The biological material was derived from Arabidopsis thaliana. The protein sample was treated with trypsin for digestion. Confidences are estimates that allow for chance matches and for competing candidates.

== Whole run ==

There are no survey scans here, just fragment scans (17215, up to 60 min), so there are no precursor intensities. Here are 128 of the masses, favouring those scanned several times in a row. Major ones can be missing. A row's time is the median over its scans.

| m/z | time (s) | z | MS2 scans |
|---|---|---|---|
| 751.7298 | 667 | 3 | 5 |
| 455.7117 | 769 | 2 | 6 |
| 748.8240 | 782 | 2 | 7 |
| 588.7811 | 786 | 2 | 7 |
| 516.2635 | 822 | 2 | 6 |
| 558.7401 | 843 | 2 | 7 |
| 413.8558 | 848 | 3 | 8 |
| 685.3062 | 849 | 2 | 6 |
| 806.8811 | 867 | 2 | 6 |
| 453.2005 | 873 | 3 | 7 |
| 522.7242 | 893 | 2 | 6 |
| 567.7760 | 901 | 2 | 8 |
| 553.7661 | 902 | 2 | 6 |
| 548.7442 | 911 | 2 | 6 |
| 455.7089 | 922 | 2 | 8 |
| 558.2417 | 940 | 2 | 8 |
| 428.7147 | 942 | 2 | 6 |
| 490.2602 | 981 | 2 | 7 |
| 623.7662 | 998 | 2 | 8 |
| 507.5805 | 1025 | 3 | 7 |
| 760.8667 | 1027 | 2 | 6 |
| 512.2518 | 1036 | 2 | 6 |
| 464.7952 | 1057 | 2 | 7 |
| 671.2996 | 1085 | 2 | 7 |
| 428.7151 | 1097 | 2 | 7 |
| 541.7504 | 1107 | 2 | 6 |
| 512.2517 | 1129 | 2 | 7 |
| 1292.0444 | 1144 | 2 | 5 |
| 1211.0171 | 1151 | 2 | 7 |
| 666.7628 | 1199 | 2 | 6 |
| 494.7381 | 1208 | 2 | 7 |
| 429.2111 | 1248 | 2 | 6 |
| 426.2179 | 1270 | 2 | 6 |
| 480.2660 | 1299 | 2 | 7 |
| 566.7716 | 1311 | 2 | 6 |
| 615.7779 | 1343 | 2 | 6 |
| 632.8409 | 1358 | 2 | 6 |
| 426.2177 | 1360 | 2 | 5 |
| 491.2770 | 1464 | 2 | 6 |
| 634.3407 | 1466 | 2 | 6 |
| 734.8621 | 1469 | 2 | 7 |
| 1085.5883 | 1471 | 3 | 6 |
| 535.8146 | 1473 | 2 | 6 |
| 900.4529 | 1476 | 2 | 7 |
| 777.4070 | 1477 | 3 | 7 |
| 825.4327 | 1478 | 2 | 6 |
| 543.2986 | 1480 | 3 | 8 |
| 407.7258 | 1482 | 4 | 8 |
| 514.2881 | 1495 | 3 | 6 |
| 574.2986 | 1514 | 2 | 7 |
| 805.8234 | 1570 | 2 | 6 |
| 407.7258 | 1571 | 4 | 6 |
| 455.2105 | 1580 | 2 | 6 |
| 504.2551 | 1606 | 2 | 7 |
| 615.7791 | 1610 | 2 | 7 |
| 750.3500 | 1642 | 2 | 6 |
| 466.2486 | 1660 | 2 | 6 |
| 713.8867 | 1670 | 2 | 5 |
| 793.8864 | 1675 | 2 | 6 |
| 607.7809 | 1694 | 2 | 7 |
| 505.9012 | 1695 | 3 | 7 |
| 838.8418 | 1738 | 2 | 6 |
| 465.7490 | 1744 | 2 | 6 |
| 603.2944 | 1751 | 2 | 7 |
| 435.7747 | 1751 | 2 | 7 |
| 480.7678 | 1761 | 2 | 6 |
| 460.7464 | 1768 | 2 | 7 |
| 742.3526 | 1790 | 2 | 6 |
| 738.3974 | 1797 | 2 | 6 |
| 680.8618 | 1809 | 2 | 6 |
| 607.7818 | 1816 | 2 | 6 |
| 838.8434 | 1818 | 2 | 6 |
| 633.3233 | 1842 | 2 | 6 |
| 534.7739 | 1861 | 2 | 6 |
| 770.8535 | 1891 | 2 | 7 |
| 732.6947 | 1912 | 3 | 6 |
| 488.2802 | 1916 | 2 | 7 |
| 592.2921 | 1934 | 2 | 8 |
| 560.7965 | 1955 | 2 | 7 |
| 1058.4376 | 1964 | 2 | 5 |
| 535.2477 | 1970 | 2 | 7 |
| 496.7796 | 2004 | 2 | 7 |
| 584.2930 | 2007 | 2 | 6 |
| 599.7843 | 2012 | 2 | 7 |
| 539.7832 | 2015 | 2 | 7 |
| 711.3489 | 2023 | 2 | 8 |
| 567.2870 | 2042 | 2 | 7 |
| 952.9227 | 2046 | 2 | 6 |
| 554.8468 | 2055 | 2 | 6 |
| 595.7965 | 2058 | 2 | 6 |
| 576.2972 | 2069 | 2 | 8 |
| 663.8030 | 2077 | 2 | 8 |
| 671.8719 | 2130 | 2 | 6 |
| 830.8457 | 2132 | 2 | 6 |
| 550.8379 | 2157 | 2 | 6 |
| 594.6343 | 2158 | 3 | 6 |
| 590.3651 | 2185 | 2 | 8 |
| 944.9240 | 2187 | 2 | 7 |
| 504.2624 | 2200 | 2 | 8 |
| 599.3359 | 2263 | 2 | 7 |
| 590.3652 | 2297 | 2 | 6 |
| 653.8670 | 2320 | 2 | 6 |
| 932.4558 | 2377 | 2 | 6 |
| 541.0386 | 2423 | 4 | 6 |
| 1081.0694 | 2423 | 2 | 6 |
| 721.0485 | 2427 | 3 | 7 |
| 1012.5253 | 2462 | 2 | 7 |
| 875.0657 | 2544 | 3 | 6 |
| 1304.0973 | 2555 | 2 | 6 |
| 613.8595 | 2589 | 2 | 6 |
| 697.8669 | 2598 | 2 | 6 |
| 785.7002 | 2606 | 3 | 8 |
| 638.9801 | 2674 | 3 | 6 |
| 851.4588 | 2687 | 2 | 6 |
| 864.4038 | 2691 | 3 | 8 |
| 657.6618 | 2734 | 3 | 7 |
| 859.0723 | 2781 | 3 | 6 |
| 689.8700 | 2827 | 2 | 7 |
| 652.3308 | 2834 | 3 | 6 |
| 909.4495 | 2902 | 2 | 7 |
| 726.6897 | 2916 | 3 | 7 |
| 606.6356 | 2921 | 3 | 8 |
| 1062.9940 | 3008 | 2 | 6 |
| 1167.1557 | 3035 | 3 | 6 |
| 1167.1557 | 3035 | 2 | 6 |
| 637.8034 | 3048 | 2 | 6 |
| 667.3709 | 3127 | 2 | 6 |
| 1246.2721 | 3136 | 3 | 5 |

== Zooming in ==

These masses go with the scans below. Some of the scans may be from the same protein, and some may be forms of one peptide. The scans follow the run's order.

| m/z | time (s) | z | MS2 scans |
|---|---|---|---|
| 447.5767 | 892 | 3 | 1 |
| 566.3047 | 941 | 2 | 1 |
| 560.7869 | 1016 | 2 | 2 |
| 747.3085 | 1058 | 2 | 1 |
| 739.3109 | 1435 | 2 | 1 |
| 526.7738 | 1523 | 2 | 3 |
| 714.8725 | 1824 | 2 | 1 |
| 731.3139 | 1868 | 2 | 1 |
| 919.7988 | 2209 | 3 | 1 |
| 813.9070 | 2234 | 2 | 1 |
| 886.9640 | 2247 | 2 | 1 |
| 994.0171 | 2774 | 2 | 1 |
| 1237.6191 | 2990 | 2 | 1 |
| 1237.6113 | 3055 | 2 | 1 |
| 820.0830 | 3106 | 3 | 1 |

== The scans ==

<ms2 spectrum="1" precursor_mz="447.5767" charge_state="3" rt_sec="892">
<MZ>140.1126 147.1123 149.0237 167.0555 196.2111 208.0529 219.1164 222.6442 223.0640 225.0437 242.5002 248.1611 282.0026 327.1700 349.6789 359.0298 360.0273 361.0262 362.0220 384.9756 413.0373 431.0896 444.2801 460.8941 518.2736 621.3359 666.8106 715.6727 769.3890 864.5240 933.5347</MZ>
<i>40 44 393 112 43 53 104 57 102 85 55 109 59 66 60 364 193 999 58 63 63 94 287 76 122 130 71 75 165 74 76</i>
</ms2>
Suggested sequence: VEREPSAQPVTK (prob. 0.99)
Protein: Mitogen-activated protein kinase 16 (MPK16, Q8W4J2)
Matched peaks: 147.1123 [y1] | 248.1611 [y2] | 444.2801 [y4] | 222.6442 [y4++] | 621.3359 [y11++] | 349.6789 [b6++] | 769.3890 [b7]

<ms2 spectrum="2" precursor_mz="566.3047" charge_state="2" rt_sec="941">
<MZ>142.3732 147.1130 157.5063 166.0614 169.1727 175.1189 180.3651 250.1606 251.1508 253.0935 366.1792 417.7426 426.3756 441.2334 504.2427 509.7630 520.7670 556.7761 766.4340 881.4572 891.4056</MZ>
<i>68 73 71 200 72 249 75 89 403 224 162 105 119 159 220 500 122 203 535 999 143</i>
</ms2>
Suggested sequence: IHDHINNLR (prob. 0.95)
Protein: Zinc finger CCCH domain-containing protein 24 (At2g28450, Q8L7S3)
Matched peaks: 175.1189 [y1] | 766.4340 [y6] | 881.4572 [y7] | 441.2334 [y7++] | 509.7630 [y8++] | 251.1508 [b2] | 366.1792 [b3] | 253.0935 [internal-HD]

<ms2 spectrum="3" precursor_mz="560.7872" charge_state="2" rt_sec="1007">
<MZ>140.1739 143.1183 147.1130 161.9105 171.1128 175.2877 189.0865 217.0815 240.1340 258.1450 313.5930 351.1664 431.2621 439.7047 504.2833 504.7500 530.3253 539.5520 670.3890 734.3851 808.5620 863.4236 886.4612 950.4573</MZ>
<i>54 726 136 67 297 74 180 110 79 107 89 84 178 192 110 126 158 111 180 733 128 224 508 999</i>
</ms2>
Suggested sequence: AVSEGM(+15.99)VGQVK (prob. 0.99)
Protein: RuvB-like helicase (AN1_LOCUS27104, A0A654GEZ2)
Matched peaks: 147.1130 [y1] | 431.2621 [y4] | 530.3253 [y5] | 734.3851 [y7] | 863.4236 [y8] | 950.4573 [y9] | 171.1128 [b2] | 258.1450 [b3] | 670.3890 [y7-CH4SO] | 886.4612 [y9-CH4SO] | 240.1340 [b3-H2O] | 143.1183 [a2] | 189.0865 [internal-SE-CO] | 217.0815 [internal-SE]

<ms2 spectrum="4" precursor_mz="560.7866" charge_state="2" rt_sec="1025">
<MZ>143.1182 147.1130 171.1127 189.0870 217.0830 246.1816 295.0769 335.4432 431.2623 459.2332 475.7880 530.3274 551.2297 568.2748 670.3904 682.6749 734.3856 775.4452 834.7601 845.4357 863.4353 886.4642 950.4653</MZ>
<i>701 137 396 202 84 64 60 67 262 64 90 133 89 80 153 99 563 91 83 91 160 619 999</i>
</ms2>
The same precursor as scan 3 and at about the same time. Shared peaks include scan 3's b2, y1, y4, y5, y7, y8 and y9.
Suggested sequence: AVSEGM(+15.99)VGQVK (prob. 0.99)
Protein: RuvB-like helicase (AN1_LOCUS27104, A0A654GEZ2)
Matched peaks: 147.1130 [y1] | 246.1816 [y2] | 431.2623 [y4] | 530.3274 [y5] | 734.3856 [y7] | 863.4353 [y8] | 950.4653 [y9] | 171.1127 [b2] | 670.3904 [y7-CH4SO] | 886.4642 [y9-CH4SO] | 143.1182 [a2] | 189.0870 [internal-SE-CO] | 217.0830 [internal-SE]

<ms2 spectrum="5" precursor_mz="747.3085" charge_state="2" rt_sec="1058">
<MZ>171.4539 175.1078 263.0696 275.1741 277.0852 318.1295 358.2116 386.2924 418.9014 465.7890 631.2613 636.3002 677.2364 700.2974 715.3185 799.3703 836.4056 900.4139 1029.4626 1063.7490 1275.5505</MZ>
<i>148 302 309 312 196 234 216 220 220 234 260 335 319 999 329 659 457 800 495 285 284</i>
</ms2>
Suggested sequence: TTDM(+15.99)ETVYDM(+15.99)GAK (prob. 0.99)
Protein: RuvB-like helicase (AN1_LOCUS27104, A0A654GEZ2)
Matched peaks: 275.1741 [y3] | 700.2974 [y6] | 799.3703 [y7] | 900.4139 [y8] | 1029.4626 [y9] | 318.1295 [b3] | 358.2116 [y4-CH4SO] | 636.3002 [y6-CH4SO] | 631.2613 [b6-CH4SO] | 677.2364 [b6-H2O] | 175.1078 [a2] | 715.3185 [precursor-CH4SO++] | 263.0696 [internal-DM(+15.99)] | 277.0852 [internal-M(+15.99)E]

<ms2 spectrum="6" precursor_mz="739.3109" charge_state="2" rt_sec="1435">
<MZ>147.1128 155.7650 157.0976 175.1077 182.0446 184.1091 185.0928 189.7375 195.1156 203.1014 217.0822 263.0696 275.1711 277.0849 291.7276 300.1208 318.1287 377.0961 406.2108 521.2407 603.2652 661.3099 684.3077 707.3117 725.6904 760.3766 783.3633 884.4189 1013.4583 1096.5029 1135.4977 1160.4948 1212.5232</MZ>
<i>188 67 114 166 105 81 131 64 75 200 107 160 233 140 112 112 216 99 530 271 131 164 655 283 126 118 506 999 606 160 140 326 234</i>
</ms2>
Relative to scan 5, the neutral mass is about 16.00 Da lighter. Shared peaks include scan 5's b3 and y3. Moved by the same mass: scan 5's y6 to 684.3077, y7 to 783.3633, y8 to 884.4189, y9 to 1013.4583.
Suggested sequence: TTDM(+15.99)ETVYDMGAK (prob. 0.99)
Protein: RuvB-like helicase (AN1_LOCUS27104, A0A654GEZ2)
Matched peaks: 147.1128 [y1] | 275.1711 [y3] | 406.2108 [y4] | 521.2407 [y5] | 684.3077 [y6] | 783.3633 [y7] | 884.4189 [y8] | 1013.4583 [y9] | 1160.4948 [y10] | 203.1014 [b2] | 318.1287 [b3] | 1096.5029 [y10-CH4SO] | 185.0928 [b2-H2O] | 300.1208 [b3-H2O] | 175.1077 [a2] | 707.3117 [precursor-CH4SO++] | 217.0822 [internal-TD] | 263.0696 [internal-DM(+15.99)] | 277.0849 [internal-M(+15.99)E]

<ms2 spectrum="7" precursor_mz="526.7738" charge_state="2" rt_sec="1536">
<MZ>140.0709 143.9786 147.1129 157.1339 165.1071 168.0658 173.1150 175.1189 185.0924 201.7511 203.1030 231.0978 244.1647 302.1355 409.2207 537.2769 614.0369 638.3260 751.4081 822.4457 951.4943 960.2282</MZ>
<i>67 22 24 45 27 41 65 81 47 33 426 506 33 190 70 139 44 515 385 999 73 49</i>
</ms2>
Suggested sequence: TEALTQSFR (prob. 0.99)
Protein: RuvB-like helicase (AN1_LOCUS27104, A0A654GEZ2)
Matched peaks: 175.1189 [y1] | 409.2207 [y3] | 537.2769 [y4] | 638.3260 [y5] | 751.4081 [y6] | 822.4457 [y7] | 951.4943 [y8] | 231.0978 [b2] | 302.1355 [b3] | 203.1030 [a2]

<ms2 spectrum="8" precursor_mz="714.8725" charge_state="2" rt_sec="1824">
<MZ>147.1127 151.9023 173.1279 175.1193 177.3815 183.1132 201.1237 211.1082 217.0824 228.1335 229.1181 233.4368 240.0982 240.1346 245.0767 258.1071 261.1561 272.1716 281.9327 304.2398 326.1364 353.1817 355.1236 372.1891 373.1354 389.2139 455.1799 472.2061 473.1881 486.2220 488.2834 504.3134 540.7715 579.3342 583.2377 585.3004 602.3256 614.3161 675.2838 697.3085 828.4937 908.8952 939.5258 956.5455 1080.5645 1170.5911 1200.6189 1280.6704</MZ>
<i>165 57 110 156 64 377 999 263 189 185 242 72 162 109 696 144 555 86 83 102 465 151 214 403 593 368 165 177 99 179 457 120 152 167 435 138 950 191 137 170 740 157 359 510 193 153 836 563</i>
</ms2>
Suggested sequence: EVDEQILNVQNK (prob. 0.99)
Protein: Tubulin beta-1 chain (TUBB1, P12411)
Matched peaks: 147.1127 [y1] | 261.1561 [y2] | 389.2139 [y3] | 488.2834 [y4] | 602.3256 [y5] | 828.4937 [y7] | 956.5455 [y8] | 1200.6189 [y10] | 229.1181 [b2] | 473.1881 [b4] | 372.1891 [y3-NH3] | 585.3004 [y5-NH3] | 939.5258 [y8-NH3] | 211.1082 [b2-H2O] | 326.1364 [b3-H2O] | 455.1799 [b4-H2O] | 583.2377 [b5-H2O] | 697.3085 [b6-NH3] | 201.1237 [a2] | 217.0824 [internal-DE-CO] | 228.1335 [internal-LN] | 240.0982 [internal-EQ-H2O] | 245.0767 [internal-DE] | 258.1071 [internal-EQ] | 355.1236 [internal-DEQ-H2O] | 373.1354 [internal-DEQ] | 472.2061 [internal-VDEQ] | 486.2220 [internal-DEQI]

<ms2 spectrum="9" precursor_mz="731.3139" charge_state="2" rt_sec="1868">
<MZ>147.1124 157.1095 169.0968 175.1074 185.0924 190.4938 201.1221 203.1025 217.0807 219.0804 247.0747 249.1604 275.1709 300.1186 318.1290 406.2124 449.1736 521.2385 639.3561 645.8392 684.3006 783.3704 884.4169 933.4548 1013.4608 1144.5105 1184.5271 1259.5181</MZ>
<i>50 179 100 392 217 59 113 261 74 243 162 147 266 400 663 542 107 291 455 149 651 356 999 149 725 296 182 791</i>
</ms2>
Relative to scan 6, this peptide measures about 15.99 Da lighter. The peaks in common include scan 6's y1, y3, y4, y5, y6, y7, y8 and y9. Moved by the same mass: scan 6's y10 to 1144.5105.
Suggested sequence: TTDMETVYDMGAK (prob. 0.99)
Protein: RuvB-like helicase (AN1_LOCUS27104, A0A654GEZ2)
Matched peaks: 147.1124 [y1] | 275.1709 [y3] | 406.2124 [y4] | 521.2385 [y5] | 684.3006 [y6] | 783.3704 [y7] | 884.4169 [y8] | 1013.4608 [y9] | 1144.5105 [y10] | 1259.5181 [y11] | 203.1025 [b2] | 318.1290 [b3] | 449.1736 [b4] | 201.1221 [y2-NH3] | 185.0924 [b2-H2O] | 300.1186 [b3-H2O] | 175.1074 [a2] | 217.0807 [internal-TD] | 219.0804 [internal-DM-CO] | 247.0747 [internal-DM]

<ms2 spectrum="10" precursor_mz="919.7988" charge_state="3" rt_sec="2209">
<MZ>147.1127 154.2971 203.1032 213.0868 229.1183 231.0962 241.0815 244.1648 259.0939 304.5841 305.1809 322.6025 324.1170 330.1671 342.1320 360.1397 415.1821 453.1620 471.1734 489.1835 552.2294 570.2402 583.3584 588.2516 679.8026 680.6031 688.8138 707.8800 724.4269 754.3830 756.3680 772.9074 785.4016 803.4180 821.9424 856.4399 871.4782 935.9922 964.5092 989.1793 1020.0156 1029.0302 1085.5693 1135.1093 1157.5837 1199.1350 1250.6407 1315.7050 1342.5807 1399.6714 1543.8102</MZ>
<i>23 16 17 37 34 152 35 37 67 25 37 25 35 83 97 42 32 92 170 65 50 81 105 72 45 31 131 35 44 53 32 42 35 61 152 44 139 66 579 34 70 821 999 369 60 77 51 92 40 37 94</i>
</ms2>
Suggested sequence: EETEVIEGEVVEVQIDRPASSGVASK (prob. 0.99)
Protein: RuvB-like helicase (AN1_LOCUS27104, A0A654GEZ2)
Matched peaks: 147.1127 [y1] | 305.1809 [y3] | 803.4180 [y9] | 1315.7050 [y13] | 707.8800 [y14++] | 1543.8102 [y15] | 821.9424 [y16++] | 871.4782 [y17++] | 935.9922 [y18++] | 964.5092 [y19++] | 1029.0302 [y20++] | 1085.5693 [y21++] | 1135.1093 [y22++] | 259.0939 [b2] | 360.1397 [b3] | 489.1835 [b4] | 588.2516 [b5] | 1020.0156 [y20-H2O++] | 241.0815 [b2-H2O] | 342.1320 [b3-H2O] | 471.1734 [b4-H2O] | 570.2402 [b5-H2O] | 231.0962 [a2] | 229.1183 [internal-EV] | 330.1671 [internal-TEV] | 415.1821 [internal-EGEV]

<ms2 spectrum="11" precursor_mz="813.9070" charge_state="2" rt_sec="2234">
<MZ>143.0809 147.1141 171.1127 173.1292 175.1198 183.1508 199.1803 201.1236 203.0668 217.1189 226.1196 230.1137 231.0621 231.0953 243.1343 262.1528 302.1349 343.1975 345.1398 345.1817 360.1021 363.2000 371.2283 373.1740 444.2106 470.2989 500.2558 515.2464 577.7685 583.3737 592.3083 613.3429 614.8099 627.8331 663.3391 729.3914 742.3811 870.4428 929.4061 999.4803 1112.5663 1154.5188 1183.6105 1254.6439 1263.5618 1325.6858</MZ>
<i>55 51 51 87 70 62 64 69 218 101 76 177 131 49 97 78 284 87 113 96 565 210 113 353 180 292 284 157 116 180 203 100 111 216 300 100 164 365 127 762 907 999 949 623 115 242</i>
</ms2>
Suggested sequence: SDVAAALEQELHTSR (prob. 0.99)
Protein: ADP-ribosylation factor GTPase-activating protein AGD3 (AGD3, Q5W7F2)
Matched peaks: 175.1198 [y1] | 262.1528 [y2] | 363.2000 [y3] | 500.2558 [y4] | 613.3429 [y5] | 742.3811 [y6] | 870.4428 [y7] | 999.4803 [y8] | 1112.5663 [y9] | 1183.6105 [y10] | 592.3083 [y10++] | 1254.6439 [y11] | 627.8331 [y11++] | 1325.6858 [y12] | 663.3391 [y12++] | 203.0668 [b2] | 302.1349 [b3] | 373.1740 [b4] | 444.2106 [b5] | 515.2464 [b6] | 143.0809 [internal-AA] | 171.1127 [internal-VA] | 243.1343 [internal-LE]

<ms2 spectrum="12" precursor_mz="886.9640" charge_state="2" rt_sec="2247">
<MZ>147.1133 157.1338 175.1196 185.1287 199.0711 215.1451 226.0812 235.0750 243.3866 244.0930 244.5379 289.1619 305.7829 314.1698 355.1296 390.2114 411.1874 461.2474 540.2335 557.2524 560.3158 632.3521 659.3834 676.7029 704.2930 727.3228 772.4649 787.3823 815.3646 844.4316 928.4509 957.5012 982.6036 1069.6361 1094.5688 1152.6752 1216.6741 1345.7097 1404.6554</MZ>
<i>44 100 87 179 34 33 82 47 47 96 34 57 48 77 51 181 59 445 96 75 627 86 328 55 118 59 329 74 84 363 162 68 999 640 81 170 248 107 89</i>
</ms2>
Suggested sequence: ALENEM(+15.99)SPILVVATNR (prob. 0.99)
Protein: RuvB-like helicase (AN1_LOCUS27104, A0A654GEZ2)
Matched peaks: 175.1196 [y1] | 289.1619 [y2] | 390.2114 [y3] | 461.2474 [y4] | 560.3158 [y5] | 659.3834 [y6] | 772.4649 [y7] | 982.6036 [y9] | 1069.6361 [y10] | 1216.6741 [y11] | 1345.7097 [y12] | 185.1287 [b2] | 314.1698 [b3] | 557.2524 [b5] | 704.2930 [b6] | 1152.6752 [y11-CH4SO] | 411.1874 [b4-NH3] | 540.2335 [b5-NH3] | 727.3228 [b7-CH4SO] | 157.1338 [a2] | 226.0812 [internal-EN-H2O] | 235.0750 [internal-M(+15.99)S] | 244.0930 [internal-EN]

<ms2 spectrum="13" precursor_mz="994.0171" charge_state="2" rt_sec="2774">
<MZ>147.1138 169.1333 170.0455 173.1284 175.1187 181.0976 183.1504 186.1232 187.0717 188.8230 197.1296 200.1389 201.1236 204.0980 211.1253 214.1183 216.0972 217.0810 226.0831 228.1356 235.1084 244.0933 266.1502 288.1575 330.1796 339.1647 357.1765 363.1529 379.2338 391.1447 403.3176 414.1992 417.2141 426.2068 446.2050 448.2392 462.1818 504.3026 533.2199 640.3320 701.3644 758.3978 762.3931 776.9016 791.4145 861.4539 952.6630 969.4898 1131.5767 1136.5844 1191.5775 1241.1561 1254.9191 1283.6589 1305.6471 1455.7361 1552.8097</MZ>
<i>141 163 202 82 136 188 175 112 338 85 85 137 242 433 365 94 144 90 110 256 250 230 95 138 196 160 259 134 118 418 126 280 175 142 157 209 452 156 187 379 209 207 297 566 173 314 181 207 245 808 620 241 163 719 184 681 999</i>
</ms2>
Suggested sequence: FSISPTAFFQVNTVTAEK (prob. 0.99)
Protein: Zinc finger CCCH domain-containing protein 24 (At2g28450, Q8L7S3)
Matched peaks: 147.1138 [y1] | 448.2392 [y4] | 762.3931 [y7] | 861.4539 [y8] | 1136.5844 [y10] | 1283.6589 [y11] | 1455.7361 [y13] | 1552.8097 [y14] | 776.9016 [y14++] | 235.1084 [b2] | 330.1796 [b3-H2O] | 417.2141 [b4-H2O] | 357.1765 [internal-SPTA]

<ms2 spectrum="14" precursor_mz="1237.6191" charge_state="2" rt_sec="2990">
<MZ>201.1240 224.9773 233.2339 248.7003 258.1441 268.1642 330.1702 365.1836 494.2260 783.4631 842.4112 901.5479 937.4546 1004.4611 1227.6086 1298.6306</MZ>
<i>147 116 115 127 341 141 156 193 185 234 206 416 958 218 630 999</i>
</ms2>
Suggested sequence: SLGLETPFAM(+15.99)IAGSEIFSLEMSK (prob. 0.90)
Protein: RuvB-like helicase (AN1_LOCUS27104, A0A654GEZ2)
Matched peaks: 365.1836 [y3] | 494.2260 [y4] | 1298.6306 [y12] | 937.4546 [y17++] | 201.1240 [b2] | 258.1441 [b3]

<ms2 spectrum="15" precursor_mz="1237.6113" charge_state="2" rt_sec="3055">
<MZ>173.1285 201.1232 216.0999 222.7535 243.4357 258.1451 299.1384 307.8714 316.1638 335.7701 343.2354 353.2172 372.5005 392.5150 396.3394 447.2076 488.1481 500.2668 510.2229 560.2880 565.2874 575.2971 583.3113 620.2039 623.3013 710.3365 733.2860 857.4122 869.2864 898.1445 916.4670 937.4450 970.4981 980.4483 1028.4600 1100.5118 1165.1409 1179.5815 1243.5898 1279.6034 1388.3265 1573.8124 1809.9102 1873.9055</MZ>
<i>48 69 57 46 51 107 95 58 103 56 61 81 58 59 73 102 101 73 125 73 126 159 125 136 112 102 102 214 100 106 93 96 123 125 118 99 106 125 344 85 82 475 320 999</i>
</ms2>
The same precursor as scan 14. A modification may sit on another residue here, which would move the fragments between the two sites. Recurring here: scan 14's b2, b3 and y17++.
Suggested sequence: SLGLETPFAMIAGSEIFSLEM(+15.99)SK (prob. 0.99)
Protein: RuvB-like helicase (AN1_LOCUS27104, A0A654GEZ2)
Matched peaks: 510.2229 [y4] | 623.3013 [y5] | 710.3365 [y6] | 857.4122 [y7] | 970.4981 [y8] | 1243.5898 [y11] | 1873.9055 [y17] | 937.4450 [y17++] | 201.1232 [b2] | 258.1451 [b3] | 500.2668 [b5] | 916.4670 [b9] | 1179.5815 [y11-CH4SO] | 1809.9102 [y17-CH4SO] | 1100.5118 [y20-NH3++] | 353.2172 [b4-H2O] | 583.3113 [b6-H2O] | 173.1285 [a2] | 216.0999 [internal-AGS] | 316.1638 [internal-PFA] | 447.2076 [internal-PFAM] | 560.2880 [internal-PFAMI]

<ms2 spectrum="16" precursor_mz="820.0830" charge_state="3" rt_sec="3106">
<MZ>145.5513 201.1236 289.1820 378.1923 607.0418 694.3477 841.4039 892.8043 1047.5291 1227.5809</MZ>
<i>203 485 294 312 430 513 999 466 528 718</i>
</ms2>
Suggested sequence: SLGLETPFAMIAGSEIFSLEMSK (prob. 0.60)
Protein: RuvB-like helicase (AN1_LOCUS27104, A0A654GEZ2), if the peptide is right
Matched peaks: 694.3477 [y6] | 841.4039 [y7] | 1227.5809 [y11] | 201.1236 [b2] | 1047.5291 [b10]

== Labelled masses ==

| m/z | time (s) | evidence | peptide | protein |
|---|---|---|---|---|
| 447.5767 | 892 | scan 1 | VEREPSAQPVTK | MPK16 |
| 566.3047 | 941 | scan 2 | IHDHINNLR | At2g28450 |
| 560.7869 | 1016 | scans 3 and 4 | AVSEGM(+15.99)VGQVK | RuvB-like helicase (A0A654GEZ2) |
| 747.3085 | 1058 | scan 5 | TTDM(+15.99)ETVYDM(+15.99)GAK | RuvB-like helicase (A0A654GEZ2) |
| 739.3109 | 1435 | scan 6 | TTDM(+15.99)ETVYDMGAK | RuvB-like helicase (A0A654GEZ2) |
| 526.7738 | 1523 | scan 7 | TEALTQSFR | RuvB-like helicase (A0A654GEZ2) |
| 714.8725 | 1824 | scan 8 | EVDEQILNVQNK | TUBB1 |
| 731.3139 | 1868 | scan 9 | TTDMETVYDMGAK | RuvB-like helicase (A0A654GEZ2) |
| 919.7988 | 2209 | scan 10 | EETEVIEGEVVEVQIDRPASSGVASK | RuvB-like helicase (A0A654GEZ2) |
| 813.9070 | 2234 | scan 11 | SDVAAALEQELHTSR | AGD3 |
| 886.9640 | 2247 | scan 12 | ALENEM(+15.99)SPILVVATNR | RuvB-like helicase (A0A654GEZ2) |
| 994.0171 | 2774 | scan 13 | FSISPTAFFQVNTVTAEK | At2g28450 |
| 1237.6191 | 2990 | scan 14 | SLGLETPFAM(+15.99)IAGSEIFSLEMSK | RuvB-like helicase (A0A654GEZ2) |
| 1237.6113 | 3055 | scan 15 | SLGLETPFAMIAGSEIFSLEM(+15.99)SK | RuvB-like helicase (A0A654GEZ2) |
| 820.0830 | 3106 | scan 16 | SLGLETPFAMIAGSEIFSLEMSK (uncertain) | RuvB-like helicase (A0A654GEZ2), if the peptide is right |

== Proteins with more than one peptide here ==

- Scans 2 and 13: 2 peptides of Zinc finger CCCH domain-containing protein 24 (At2g28450, Q8L7S3). These scans cover residues 518-544 of its 809 residues.
- Scans 3, 4, 5, 6, 7, 9, 10, 12, 14 and 15: 6 peptides of RuvB-like helicase (AN1_LOCUS27104, A0A654GEZ2). These scans cover residues 37-47, 89-120, 129-154, 162-174 and 312-327 of its 469 residues. Scan 16 may belong here too.